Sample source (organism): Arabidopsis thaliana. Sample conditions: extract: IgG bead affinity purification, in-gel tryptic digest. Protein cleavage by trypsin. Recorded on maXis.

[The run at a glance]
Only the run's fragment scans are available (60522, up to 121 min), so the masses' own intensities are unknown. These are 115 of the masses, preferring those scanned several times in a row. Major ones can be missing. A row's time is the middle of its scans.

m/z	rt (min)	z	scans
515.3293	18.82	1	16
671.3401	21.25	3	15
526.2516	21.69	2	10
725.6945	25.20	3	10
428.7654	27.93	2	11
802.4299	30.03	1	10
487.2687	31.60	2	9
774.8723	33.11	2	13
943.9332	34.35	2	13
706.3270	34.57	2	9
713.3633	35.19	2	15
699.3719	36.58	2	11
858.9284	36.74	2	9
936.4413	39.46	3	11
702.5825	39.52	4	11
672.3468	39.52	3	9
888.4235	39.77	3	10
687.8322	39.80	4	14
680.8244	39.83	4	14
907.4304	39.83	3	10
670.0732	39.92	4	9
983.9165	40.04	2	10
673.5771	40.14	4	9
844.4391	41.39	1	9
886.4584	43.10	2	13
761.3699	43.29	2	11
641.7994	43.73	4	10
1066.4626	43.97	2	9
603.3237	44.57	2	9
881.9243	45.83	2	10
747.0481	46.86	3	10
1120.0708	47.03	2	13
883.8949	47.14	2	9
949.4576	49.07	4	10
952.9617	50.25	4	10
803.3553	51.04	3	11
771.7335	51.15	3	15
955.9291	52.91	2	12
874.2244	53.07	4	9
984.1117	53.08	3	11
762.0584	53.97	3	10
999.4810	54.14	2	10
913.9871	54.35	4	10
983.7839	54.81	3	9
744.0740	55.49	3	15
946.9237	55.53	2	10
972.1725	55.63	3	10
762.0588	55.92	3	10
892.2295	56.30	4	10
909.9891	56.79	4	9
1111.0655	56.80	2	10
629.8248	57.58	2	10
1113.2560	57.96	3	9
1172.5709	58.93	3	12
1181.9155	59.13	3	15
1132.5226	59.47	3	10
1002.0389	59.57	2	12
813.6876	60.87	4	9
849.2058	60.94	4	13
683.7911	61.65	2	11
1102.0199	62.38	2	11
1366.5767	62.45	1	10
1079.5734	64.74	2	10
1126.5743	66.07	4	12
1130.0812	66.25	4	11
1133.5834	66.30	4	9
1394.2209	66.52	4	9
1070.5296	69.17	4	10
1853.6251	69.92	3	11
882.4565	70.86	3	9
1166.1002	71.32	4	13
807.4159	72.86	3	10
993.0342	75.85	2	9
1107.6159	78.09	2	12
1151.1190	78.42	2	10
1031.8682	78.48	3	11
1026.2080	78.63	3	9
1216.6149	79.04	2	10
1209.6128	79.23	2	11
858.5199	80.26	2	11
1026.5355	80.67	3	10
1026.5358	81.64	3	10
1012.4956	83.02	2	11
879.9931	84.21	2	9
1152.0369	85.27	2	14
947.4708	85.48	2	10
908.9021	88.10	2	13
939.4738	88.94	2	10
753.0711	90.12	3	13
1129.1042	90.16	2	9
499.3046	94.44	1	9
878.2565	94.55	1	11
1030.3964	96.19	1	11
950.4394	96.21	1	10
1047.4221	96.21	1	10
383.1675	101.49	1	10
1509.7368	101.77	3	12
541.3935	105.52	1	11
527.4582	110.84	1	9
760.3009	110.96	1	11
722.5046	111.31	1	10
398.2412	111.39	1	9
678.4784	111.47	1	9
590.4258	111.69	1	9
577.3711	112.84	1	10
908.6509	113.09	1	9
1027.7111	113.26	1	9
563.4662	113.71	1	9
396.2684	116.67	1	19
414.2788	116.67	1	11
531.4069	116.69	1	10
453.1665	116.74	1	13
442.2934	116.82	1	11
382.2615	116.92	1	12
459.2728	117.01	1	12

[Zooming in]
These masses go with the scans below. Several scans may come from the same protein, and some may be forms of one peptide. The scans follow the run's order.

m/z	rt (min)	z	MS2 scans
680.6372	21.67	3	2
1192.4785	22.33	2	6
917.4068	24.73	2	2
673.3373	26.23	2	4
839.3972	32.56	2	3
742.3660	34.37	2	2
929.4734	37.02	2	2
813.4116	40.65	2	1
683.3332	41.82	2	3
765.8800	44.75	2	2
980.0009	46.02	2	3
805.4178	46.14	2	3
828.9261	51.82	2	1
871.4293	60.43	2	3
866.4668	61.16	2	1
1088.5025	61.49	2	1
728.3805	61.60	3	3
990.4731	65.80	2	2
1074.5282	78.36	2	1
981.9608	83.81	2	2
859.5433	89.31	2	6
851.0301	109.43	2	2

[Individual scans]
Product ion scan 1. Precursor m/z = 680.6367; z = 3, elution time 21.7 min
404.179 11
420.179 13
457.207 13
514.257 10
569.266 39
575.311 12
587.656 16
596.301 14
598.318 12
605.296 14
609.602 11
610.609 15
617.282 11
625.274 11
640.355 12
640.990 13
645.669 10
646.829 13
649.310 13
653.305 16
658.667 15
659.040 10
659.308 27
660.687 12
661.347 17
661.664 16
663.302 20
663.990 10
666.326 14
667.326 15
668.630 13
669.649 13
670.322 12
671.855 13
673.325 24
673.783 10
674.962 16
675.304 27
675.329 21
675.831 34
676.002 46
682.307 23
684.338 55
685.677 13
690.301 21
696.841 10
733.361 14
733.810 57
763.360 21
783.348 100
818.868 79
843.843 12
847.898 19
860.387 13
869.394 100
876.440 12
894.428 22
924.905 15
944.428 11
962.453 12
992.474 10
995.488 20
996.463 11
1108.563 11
Hits:
1) SSQTAVSDSGEDIKEDSER | 0.90
Protein: Transcription factor bHLH140 (BHLH140, Q9M041)
What each peak is: 404.179 [b4], 457.207 [b5-H2O], 674.962 [parent-NH3(3+)], 690.301 [y12(2+)], 733.810 [y13(2+)], 763.360 [y6], 783.348 [y14(2+)], 818.868 [y15(2+)], 860.387 [y16-H2O(2+)], 869.394 [y16(2+)], 876.440 [y7], 924.905 [y17-NH3(2+)]

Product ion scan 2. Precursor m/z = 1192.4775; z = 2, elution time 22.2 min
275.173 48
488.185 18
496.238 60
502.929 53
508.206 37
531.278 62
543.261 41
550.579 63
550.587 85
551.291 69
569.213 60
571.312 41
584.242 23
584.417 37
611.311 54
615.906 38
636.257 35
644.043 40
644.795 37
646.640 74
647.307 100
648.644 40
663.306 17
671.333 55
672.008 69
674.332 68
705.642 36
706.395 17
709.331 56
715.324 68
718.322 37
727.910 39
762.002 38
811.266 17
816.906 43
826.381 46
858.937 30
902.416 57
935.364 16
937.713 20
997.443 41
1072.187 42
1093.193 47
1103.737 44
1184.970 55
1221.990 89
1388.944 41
Hits: no confident match

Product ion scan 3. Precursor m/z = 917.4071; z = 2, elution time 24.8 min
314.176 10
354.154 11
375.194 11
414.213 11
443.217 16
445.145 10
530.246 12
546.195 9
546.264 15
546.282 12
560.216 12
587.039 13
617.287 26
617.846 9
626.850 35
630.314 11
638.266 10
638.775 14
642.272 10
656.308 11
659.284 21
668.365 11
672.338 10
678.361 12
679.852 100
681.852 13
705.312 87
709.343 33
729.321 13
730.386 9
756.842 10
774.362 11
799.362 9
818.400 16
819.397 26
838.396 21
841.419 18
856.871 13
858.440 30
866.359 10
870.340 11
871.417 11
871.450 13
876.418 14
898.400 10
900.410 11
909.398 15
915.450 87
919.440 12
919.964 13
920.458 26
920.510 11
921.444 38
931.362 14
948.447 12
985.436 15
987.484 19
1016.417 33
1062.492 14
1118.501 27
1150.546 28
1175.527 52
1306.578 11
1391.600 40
Hits:
1) VVDESEGGNEISNEEAR | 0.99
Protein: Transmembrane protein (C24_LOCUS20536, A0A5S9XZJ7)
What each peak is: 314.176 [b3], 375.194 [y3], 443.217 [b4], 530.246 [b5], 659.284 [b6], 705.312 [y6], 818.400 [y7], 870.340 [b9-NH3], 1016.417 [b10], 1118.501 [y10], 1175.527 [y11], 1391.600 [y13]

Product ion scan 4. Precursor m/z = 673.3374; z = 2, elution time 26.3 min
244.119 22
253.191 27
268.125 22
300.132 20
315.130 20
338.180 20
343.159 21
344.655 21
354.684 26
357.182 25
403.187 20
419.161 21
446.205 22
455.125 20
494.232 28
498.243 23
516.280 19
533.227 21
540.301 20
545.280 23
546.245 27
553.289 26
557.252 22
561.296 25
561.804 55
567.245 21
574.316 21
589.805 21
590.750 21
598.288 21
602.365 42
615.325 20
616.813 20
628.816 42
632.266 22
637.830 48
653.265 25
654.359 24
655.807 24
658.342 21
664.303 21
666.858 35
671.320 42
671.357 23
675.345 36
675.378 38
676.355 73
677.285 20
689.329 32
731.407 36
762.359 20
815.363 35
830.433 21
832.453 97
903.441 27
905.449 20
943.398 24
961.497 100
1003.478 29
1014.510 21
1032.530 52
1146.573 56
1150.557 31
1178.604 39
Hits:
1) AQNAETESNLLR | 0.99
Protein: Mitotic spindle checkpoint protein MAD1 (MAD1, Q9LTY1)
What each peak is: 315.130 [int NAE], 602.365 [y5], 628.816 [y11-H2O(2+)], 637.830 [y11(2+)], 731.407 [y6], 832.453 [y7], 961.497 [y8], 1014.510 [y9-H2O], 1032.530 [y9], 1146.573 [y10]

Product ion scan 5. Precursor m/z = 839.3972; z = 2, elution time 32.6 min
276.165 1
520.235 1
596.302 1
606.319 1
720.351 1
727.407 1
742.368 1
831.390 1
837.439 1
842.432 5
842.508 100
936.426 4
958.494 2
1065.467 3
Hits:
1) AVTNNLESESLEDTR | 0.90
Protein: Transcription factor bHLH140 (BHLH140, Q9M041)
What each peak is: 276.165 [y2], 520.235 [y4], 596.302 [b6-NH3], 720.351 [y6], 742.368 [b7], 831.390 [y7-H2O], 936.426 [y8], 1065.467 [y9]

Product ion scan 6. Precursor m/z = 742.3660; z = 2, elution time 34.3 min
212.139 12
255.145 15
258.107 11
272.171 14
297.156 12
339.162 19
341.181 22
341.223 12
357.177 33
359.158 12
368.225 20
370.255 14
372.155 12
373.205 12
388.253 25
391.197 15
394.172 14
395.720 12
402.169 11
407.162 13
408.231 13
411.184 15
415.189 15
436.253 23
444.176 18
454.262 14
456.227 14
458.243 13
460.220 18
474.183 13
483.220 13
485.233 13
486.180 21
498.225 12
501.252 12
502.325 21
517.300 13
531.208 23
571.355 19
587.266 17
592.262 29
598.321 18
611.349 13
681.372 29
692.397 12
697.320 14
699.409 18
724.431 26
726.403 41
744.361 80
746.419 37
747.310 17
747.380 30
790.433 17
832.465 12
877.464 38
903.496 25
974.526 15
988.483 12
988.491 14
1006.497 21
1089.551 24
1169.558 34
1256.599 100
Hits:
1) NISYESSSNELIK | 0.99
Protein: Protein prenylyltransferase superfamily protein (MJG14.18, F4K5W3)
What each peak is: 297.156 [b3-H2O], 357.177 [int NEL], 395.720 [y7(2+)], 460.220 [b4-H2O], 502.325 [y4], 790.433 [y7], 877.464 [y8], 988.491 [y9-H2O], 1006.497 [y9], 1169.558 [y10], 1256.599 [y11]

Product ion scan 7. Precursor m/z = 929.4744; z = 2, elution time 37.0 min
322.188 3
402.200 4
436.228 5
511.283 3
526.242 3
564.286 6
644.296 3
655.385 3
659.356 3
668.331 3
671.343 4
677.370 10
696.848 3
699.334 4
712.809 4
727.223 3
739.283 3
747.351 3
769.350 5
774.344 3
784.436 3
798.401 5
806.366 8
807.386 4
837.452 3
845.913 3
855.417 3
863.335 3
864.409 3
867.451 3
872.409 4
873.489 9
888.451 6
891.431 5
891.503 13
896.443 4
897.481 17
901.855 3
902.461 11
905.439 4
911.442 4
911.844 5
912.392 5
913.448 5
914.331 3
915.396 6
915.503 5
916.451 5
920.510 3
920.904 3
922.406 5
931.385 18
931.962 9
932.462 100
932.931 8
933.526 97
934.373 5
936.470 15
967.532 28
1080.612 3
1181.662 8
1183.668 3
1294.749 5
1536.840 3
Hits: no confident match
Several fragments fit a peptide of similar m/z: ALHNQITLPGGTGPVQVR, 2+, precursor 929.52. Ions: 322.188 [b3], 436.228 [b4], 564.286 [b5], 655.385 [y6], 677.370 [b6], 891.503 [b8], 967.532 [y10], 1080.612 [y11], 1181.662 [y12], 1294.749 [y13], 1536.840 [y15]

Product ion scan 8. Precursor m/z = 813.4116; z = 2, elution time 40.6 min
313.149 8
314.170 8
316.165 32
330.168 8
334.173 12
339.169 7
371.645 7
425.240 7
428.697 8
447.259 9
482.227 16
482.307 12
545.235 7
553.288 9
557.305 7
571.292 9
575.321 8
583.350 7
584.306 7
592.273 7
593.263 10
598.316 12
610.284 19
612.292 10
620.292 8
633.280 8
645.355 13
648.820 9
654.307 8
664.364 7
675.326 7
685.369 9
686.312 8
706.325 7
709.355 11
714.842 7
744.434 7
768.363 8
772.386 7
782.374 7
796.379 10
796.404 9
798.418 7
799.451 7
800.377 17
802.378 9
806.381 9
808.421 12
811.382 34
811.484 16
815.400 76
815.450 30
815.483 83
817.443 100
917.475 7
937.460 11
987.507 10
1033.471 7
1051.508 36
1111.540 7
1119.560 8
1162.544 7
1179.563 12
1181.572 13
Hits:
1) FSVLQNEVVQSTM(ox)K | 0.99
Protein: Mitotic spindle checkpoint protein MAD1 (MAD1, Q9LTY1)
What each peak is: 316.165 [b3-H2O], 334.173 [b3], 447.259 [b4], 482.227 [y4], 557.305 [b5-H2O], 575.321 [b5], 592.273 [y5-H2O], 593.263 [y5-NH3], 610.284 [y5], 645.355 [y6-CH4SO], 709.355 [y6], 808.421 [y7], 917.475 [b8], 937.460 [y8], 987.507 [y9-CH4SO], 1051.508 [y9], 1162.544 [y10-NH3], 1179.563 [y10]

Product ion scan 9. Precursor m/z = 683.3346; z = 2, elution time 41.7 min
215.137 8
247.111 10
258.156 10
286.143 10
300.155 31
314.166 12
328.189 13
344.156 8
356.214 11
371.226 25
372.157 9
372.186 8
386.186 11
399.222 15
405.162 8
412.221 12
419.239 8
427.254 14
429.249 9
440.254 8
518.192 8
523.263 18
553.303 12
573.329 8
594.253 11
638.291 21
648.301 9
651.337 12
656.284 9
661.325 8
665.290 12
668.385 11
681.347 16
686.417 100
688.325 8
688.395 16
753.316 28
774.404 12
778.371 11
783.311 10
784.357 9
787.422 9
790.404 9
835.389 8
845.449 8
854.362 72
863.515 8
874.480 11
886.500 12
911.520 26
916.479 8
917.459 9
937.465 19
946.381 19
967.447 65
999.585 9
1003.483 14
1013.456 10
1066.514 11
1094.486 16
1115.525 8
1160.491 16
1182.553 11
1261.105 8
Hits:
1) LADVLTDDSNFR | 0.99
Protein: Nodulin homeobox (NDX, F4JI44)
What each peak is: 300.155 [b3], 328.189 [int DVL], 371.226 [a4], 399.222 [b4], 523.263 [y4], 638.291 [y5], 753.316 [y6], 854.362 [y7], 967.447 [y8], 1066.514 [y9]

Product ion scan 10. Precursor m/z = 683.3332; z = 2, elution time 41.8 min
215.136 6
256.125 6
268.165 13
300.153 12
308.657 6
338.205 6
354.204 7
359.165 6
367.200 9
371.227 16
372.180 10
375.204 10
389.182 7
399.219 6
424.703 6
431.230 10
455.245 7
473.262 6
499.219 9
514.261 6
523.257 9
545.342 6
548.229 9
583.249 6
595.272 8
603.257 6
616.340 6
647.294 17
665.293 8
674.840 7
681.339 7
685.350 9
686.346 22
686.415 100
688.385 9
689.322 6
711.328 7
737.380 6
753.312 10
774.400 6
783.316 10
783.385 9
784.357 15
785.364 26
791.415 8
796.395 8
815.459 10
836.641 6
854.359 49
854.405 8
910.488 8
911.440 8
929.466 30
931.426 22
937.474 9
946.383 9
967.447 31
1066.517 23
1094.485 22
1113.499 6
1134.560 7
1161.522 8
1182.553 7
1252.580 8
Same precursor as scan 9 and at about the same time. Recurring here: that scan's b3, b4, y4, y6, y7, y8 and y9.
Hits:
1) LADVLTDDSNFR | 0.99
Protein: Nodulin homeobox (NDX, F4JI44)
What each peak is: 300.153 [b3], 371.227 [a4], 399.219 [b4], 523.257 [y4], 753.312 [y6], 854.359 [y7], 967.447 [y8], 1066.517 [y9], 1252.580 [y11]

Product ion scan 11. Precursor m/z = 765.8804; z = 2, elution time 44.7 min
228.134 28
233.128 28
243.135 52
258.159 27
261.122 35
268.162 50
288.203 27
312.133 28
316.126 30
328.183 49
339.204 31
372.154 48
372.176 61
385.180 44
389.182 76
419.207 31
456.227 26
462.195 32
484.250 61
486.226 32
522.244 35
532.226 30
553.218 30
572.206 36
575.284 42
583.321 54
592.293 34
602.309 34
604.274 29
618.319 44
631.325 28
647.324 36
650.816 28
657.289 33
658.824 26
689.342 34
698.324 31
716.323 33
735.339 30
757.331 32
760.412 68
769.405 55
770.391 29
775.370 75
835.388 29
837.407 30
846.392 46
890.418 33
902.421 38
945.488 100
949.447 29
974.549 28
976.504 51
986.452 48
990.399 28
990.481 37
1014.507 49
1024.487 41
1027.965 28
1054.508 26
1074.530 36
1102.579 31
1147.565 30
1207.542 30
Hits:
1) DVLEEGQINNFPR | 0.90
Protein: AP-1 complex subunit gamma-2 (At1g60070, Q9ZUI6)
What each peak is: 328.183 [b3], 647.324 [y5], 658.824 [y11(2+)], 760.412 [y6], 945.488 [y8], 1074.530 [y9]

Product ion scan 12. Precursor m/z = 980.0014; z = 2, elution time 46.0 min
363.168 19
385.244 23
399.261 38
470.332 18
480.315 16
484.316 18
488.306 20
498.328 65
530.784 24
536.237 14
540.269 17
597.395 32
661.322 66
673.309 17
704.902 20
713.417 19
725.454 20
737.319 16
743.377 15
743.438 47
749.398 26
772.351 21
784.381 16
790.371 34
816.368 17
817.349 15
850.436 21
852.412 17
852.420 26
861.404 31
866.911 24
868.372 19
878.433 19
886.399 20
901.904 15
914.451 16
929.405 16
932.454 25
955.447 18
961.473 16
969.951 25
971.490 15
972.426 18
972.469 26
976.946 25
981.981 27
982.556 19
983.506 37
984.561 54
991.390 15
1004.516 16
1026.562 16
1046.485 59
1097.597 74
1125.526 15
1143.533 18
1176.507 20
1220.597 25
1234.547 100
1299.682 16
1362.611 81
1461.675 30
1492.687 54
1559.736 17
Hits:
1) ILTAVVQGMNAAEGNTDVR | 0.99
Protein: Importin subunit beta-1 (KPNB1, Q9FJD4)
What each peak is: 385.244 [int LTAV], 399.261 [b4], 470.332 [a5], 480.315 [b5-H2O], 498.328 [b5], 597.395 [b6], 661.322 [y6], 725.454 [b7], 772.351 [y7-H2O], 790.371 [y7], 861.404 [y8], 866.911 [y17(2+)], 932.454 [y9], 971.490 [parent-NH3(2+)], 1046.485 [y10], 1234.547 [y12], 1362.611 [y13], 1461.675 [y14]

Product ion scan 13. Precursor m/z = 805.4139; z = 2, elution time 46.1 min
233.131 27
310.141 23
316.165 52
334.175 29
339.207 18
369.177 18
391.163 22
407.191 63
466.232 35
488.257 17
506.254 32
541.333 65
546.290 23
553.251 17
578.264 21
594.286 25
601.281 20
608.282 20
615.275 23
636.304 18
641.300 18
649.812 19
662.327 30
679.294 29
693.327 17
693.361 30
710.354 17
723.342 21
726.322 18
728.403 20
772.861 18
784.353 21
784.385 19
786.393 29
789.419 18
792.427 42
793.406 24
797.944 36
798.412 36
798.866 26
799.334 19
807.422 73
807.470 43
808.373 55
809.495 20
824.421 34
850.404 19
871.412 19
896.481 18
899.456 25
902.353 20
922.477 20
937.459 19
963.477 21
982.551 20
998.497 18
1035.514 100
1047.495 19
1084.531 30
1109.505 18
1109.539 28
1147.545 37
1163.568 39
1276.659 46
Compared with scan 8, this peptide measures about 16.00 Da lighter. Recurring here: that scan's b3. Shifted by that mass: that scan's y4 to 466.232, y5 to 594.286, y6 to 693.361, y7 to 792.427, y9 to 1035.514.
Hits:
1) FSVLQNEVVQSTMK | 0.99
Protein: Mitotic spindle checkpoint protein MAD1 (MAD1, Q9LTY1)
What each peak is: 316.165 [b3-H2O], 334.175 [b3], 466.232 [y4], 594.286 [y5], 693.361 [y6], 792.427 [y7], 899.456 [b8-H2O], 1035.514 [y9], 1163.568 [y10], 1276.659 [y11]

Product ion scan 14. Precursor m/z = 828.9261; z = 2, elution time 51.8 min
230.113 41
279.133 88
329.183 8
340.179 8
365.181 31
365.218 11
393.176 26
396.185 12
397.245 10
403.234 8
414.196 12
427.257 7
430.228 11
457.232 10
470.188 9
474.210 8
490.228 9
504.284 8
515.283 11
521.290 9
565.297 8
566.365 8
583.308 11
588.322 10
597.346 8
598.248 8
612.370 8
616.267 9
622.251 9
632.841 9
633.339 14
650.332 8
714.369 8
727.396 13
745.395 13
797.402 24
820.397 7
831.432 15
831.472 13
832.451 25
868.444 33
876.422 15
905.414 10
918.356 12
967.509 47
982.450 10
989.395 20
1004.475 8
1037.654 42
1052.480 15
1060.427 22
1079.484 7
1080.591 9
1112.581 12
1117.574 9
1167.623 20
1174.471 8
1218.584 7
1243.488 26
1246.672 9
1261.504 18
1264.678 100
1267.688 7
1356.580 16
Hits:
1) SAAYPSIVAFESSSLK | 0.99
Protein: AP-1 complex subunit gamma-2 (At1g60070, Q9ZUI6)
What each peak is: 230.113 [b3], 365.181 [a4], 393.176 [b4], 397.245 [int PSIV], 490.228 [b5], 521.290 [y5], 632.841 [y12(2+)], 650.332 [y6], 714.369 [y13(2+)], 797.402 [y7], 868.444 [y8], 967.509 [y9], 1080.591 [y10], 1167.623 [y11], 1246.672 [y12-H2O], 1264.678 [y12]

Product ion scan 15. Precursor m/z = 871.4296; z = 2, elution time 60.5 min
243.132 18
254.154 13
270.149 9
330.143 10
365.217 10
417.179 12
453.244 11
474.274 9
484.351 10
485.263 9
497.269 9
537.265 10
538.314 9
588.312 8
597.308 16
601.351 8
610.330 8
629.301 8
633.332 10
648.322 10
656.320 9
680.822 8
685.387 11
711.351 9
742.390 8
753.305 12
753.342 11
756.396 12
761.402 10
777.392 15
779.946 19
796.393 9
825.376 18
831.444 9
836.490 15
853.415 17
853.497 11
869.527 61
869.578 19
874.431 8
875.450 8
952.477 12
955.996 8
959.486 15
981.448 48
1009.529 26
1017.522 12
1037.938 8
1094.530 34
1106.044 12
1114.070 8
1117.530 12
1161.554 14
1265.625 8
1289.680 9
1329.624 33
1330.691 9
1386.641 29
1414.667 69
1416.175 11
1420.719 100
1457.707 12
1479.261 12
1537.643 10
Hits:
1) ELIEYLEVSEQDFK | 0.99
Protein: AP-1 complex subunit gamma-2 (At1g60070, Q9ZUI6)
What each peak is: 243.132 [b2], 485.263 [b4], 537.265 [y4], 629.301 [y10(2+)], 648.322 [b5], 753.342 [y6], 761.402 [b6], 981.448 [y8], 1094.530 [y9], 1386.641 [y11]

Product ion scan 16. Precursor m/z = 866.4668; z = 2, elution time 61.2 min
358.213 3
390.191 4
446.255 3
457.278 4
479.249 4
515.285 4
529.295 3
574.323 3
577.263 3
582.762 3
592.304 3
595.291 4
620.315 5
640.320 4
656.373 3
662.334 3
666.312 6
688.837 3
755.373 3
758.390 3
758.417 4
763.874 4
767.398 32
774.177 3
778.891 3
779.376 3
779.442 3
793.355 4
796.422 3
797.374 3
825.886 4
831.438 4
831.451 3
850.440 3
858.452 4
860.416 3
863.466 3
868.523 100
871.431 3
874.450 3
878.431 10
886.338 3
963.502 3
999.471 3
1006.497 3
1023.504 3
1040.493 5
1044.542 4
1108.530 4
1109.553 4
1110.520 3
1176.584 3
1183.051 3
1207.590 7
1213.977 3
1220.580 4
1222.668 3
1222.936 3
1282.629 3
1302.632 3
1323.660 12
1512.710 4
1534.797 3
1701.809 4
Hits:
1) VVPIFAGGLDFSGPVEK | 0.90
Protein: Magnesium-chelatase subunit ChlH, chloroplastic (CHLH, Q9FNB0)
What each peak is: 529.295 [y5], 662.334 [y13(2+)], 758.390 [y15-H2O(2+)], 767.398 [y15(2+)], 860.416 [y8-H2O], 878.431 [y8], 1176.584 [y12], 1323.660 [y13]

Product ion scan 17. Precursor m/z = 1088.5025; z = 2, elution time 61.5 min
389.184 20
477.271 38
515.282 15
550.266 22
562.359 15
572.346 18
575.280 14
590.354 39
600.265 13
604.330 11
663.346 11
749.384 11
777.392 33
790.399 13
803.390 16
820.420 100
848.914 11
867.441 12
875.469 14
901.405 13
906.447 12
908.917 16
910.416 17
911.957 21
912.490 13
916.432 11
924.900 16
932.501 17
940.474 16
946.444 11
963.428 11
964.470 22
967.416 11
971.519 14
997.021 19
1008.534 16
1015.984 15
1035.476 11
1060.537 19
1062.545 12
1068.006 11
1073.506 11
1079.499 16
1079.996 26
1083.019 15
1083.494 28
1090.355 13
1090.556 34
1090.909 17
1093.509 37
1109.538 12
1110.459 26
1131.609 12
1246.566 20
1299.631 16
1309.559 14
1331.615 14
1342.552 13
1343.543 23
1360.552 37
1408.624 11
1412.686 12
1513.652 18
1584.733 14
Hits:
1) ALYMALGFAQANFNNDMER | 0.60
Protein: Importin subunit beta-1 (KPNB1, Q9FJD4), if the peptide is right
What each peak is: 550.266 [b5], 663.346 [b6], 867.441 [b8], 1079.499 [parent-H2O(2+)], 1079.996 [parent-NH3(2+)], 1110.459 [y9], 1309.559 [y11], 1513.652 [y13]

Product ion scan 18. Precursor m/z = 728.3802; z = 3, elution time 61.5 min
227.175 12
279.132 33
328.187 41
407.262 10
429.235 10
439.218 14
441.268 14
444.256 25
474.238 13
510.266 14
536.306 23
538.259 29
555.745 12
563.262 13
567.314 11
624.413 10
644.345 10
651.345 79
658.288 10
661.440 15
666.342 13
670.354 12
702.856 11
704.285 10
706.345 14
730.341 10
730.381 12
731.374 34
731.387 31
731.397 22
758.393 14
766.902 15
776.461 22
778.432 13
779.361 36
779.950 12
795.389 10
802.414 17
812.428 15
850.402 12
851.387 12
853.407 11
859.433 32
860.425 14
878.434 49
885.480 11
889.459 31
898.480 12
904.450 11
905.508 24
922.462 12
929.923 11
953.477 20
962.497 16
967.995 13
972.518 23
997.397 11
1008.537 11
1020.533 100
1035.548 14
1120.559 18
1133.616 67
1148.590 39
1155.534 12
Hits:
1) HAESLIPSSLNEEDFLLLR | 0.90
Protein: Nodulin homeobox (NDX, F4JI44)
What each peak is: 444.256 [y7-H2O(2+)], 510.266 [a5], 538.259 [b5], 651.345 [b6], 661.440 [y5], 666.342 [y11-NH3(2+)], 730.381 [b7-H2O], 758.393 [y13-NH3(2+)], 766.902 [y13(2+)], 776.461 [y6], 904.450 [b9-H2O], 905.508 [y7], 922.462 [b9], 1035.548 [b10], 1148.590 [y9]

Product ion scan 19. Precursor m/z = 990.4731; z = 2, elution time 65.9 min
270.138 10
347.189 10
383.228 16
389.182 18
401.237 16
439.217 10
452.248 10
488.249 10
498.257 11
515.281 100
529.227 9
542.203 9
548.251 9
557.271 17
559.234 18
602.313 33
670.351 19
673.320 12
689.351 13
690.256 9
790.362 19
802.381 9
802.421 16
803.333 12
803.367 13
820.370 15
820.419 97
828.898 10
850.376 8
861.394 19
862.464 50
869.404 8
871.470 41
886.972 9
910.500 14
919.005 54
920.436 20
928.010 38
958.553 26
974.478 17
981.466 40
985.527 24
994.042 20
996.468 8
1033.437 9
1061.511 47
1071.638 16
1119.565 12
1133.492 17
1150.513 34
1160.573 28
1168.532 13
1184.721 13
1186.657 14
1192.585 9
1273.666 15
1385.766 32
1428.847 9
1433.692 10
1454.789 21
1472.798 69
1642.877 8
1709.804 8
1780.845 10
Hits:
1) QAAFEC(cam)LVSIASTYYEK | 0.99
Protein: Importin subunit beta-1 (KPNB1, Q9FJD4)
What each peak is: 439.217 [y3], 690.256 [b6-NH3], 790.362 [y6], 803.333 [b7-NH3], 820.370 [b7], 861.394 [y7], 974.478 [y8], 981.466 [parent-H2O(2+)], 1061.511 [y9], 1160.573 [y10], 1273.666 [y11], 1433.692 [y12], 1709.804 [y14], 1780.845 [y15]

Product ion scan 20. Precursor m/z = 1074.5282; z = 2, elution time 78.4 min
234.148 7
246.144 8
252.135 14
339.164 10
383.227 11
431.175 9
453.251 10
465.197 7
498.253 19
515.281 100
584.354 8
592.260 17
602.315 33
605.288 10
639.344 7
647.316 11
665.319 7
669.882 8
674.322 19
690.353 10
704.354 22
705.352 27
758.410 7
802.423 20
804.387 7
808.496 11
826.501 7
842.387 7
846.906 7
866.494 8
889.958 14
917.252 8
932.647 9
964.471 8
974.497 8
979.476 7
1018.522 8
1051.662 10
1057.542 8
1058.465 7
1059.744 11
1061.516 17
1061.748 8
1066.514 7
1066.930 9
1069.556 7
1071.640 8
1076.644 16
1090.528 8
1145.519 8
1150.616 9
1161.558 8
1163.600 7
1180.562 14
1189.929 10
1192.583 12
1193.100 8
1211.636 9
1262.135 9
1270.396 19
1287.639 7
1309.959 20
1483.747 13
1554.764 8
Hits:
1) EAYTSLFEGFLSVVQDQSK | 0.90
Protein: Transcription factor bHLH140 (BHLH140, Q9M041)
What each peak is: 234.148 [y2], 465.197 [b4], 605.288 [y5], 647.316 [b6-H2O], 665.319 [b6], 704.354 [y6], 974.497 [y17(2+)], 1145.519 [b10], 1150.616 [y10], 1483.747 [y13]

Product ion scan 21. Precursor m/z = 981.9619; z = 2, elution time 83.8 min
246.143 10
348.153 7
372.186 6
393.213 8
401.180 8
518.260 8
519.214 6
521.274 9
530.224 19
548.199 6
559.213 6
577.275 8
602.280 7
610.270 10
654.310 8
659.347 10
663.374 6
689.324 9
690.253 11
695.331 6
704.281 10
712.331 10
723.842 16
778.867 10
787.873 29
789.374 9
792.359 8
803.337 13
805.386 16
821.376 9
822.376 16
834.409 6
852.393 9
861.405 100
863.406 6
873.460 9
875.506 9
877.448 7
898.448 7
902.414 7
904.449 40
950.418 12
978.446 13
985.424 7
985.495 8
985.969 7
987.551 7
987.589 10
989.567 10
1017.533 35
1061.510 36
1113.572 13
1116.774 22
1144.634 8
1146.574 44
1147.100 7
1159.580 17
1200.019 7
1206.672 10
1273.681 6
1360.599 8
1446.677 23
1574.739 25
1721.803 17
Against scan 19, the neutral mass is about 17.02 Da lighter. Shared peaks include that scan's y7, y9 and y11. Shifted by that mass: that scan's b7 to 803.337.
Hits:
1) (pyro)-QAAFEC(cam)LVSIASTYYEK | 0.90
Protein: Importin subunit beta-1 (KPNB1, Q9FJD4)
What each peak is: 348.153 [int AFE], 401.180 [b4], 530.224 [b5], 602.280 [y4], 690.253 [b6], 803.337 [b7], 861.405 [y7], 902.414 [b8], 1061.510 [y9], 1273.681 [y11]

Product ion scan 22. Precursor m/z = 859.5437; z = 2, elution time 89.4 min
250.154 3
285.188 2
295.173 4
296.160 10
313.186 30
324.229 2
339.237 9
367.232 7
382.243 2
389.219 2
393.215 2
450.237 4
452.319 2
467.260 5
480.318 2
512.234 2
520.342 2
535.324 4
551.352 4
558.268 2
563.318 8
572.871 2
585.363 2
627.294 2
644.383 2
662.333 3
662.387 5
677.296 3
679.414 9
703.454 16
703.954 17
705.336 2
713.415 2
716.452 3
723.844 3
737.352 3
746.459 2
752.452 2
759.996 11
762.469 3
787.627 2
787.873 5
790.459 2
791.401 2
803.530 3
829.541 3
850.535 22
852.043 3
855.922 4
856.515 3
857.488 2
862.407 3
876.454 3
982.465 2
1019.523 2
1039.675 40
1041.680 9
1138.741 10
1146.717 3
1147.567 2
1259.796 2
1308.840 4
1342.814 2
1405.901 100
Hits:
1) QALPGLVPLLLETLLK | 0.99
Protein: Importin subunit beta-1 (KPNB1, Q9FJD4)
What each peak is: 285.188 [a3], 295.173 [b3-H2O], 296.160 [b3-NH3], 313.186 [b3], 324.229 [int PLL], 367.232 [int PGLV], 393.215 [b4-NH3], 450.237 [b5-NH3], 467.260 [b5], 520.342 [y9(2+)], 563.318 [b6-NH3], 585.363 [y5-H2O], 662.387 [b7-NH3], 679.414 [b7], 703.454 [y13(2+)], 703.954 [y13(2+) isotope], 716.452 [y6], 759.996 [y14(2+)], 829.541 [y7], 850.535 [parent-H2O(2+)], 1039.675 [y9], 1138.741 [y10], 1308.840 [y12], 1405.901 [y13]

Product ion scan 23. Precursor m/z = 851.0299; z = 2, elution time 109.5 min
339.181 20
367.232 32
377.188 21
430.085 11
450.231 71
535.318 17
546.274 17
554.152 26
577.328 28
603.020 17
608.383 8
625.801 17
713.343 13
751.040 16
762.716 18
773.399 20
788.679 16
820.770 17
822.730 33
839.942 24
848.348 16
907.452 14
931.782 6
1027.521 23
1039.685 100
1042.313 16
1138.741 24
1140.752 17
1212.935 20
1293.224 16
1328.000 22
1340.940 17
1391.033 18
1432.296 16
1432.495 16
Relative to scan 22, this peptide measures about 17.03 Da lighter. Shared peaks include scan 22's y9 and y10. Shifted by that mass: that scan's b5 to 450.231.
Hits:
1) (pyro)-QALPGLVPLLLETLLK | 0.60
Protein: Importin subunit beta-1 (KPNB1, Q9FJD4), if the peptide is right
What each peak is: 367.232 [int PGLV], 450.231 [b5], 1039.685 [y9], 1138.741 [y10]

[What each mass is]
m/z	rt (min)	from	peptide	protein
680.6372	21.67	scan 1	SSQTAVSDSGEDIKEDSER	BHLH140
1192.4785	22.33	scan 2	not assigned	-
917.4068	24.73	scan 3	VVDESEGGNEISNEEAR	Transmembrane protein (A0A5S9XZJ7)
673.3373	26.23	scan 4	AQNAETESNLLR	MAD1
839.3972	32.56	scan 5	AVTNNLESESLEDTR	BHLH140
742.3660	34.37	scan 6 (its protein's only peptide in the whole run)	NISYESSSNELIK	MJG14.18 (rests on one peptide)
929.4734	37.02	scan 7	not assigned	-
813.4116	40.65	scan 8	FSVLQNEVVQSTM(ox)K	MAD1
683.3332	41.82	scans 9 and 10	LADVLTDDSNFR	NDX
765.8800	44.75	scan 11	DVLEEGQINNFPR	At1g60070
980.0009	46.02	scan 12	ILTAVVQGMNAAEGNTDVR	KPNB1
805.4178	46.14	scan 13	FSVLQNEVVQSTMK	MAD1
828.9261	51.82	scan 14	SAAYPSIVAFESSSLK	At1g60070
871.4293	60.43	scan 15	ELIEYLEVSEQDFK	At1g60070
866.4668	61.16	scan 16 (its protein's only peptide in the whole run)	VVPIFAGGLDFSGPVEK	CHLH (rests on one peptide)
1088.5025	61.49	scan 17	ALYMALGFAQANFNNDMER (uncertain)	KPNB1, if the peptide is right
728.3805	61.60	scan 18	HAESLIPSSLNEEDFLLLR	NDX
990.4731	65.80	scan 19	QAAFEC(cam)LVSIASTYYEK	KPNB1
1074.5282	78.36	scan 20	EAYTSLFEGFLSVVQDQSK	BHLH140
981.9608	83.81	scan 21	(pyro)-QAAFEC(cam)LVSIASTYYEK	KPNB1
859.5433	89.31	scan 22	QALPGLVPLLLETLLK	KPNB1
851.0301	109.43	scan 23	(pyro)-QALPGLVPLLLETLLK (uncertain)	KPNB1, if the peptide is right

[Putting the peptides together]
- Scans 1, 5 and 20: 3 peptides of Transcription factor bHLH140 (BHLH140, Q9M041). These scans cover residues 637-655, 660-678 and 689-703 of its 912 residues.
- Scans 4, 8 and 13: 2 peptides of Mitotic spindle checkpoint protein MAD1 (MAD1, Q9LTY1). These scans cover residues 226-237 and 366-379 of its 726 residues.
- Scans 9, 10 and 18: 2 peptides of Nodulin homeobox (NDX, F4JI44). These scans cover residues 352-363 and 518-536 of its 913 residues.
- Scans 11, 14 and 15: 3 peptides of AP-1 complex subunit gamma-2 (At1g60070, Q9ZUI6). These scans cover residues 388-401, 743-758 and 848-860 of its 862 residues.
- Scans 12, 19, 21 and 22: 3 peptides of Importin subunit beta-1 (KPNB1, Q9FJD4). These scans cover residues 175-193, 237-253 and 316-331 of its 870 residues. Scans 17 and 23 may belong here too.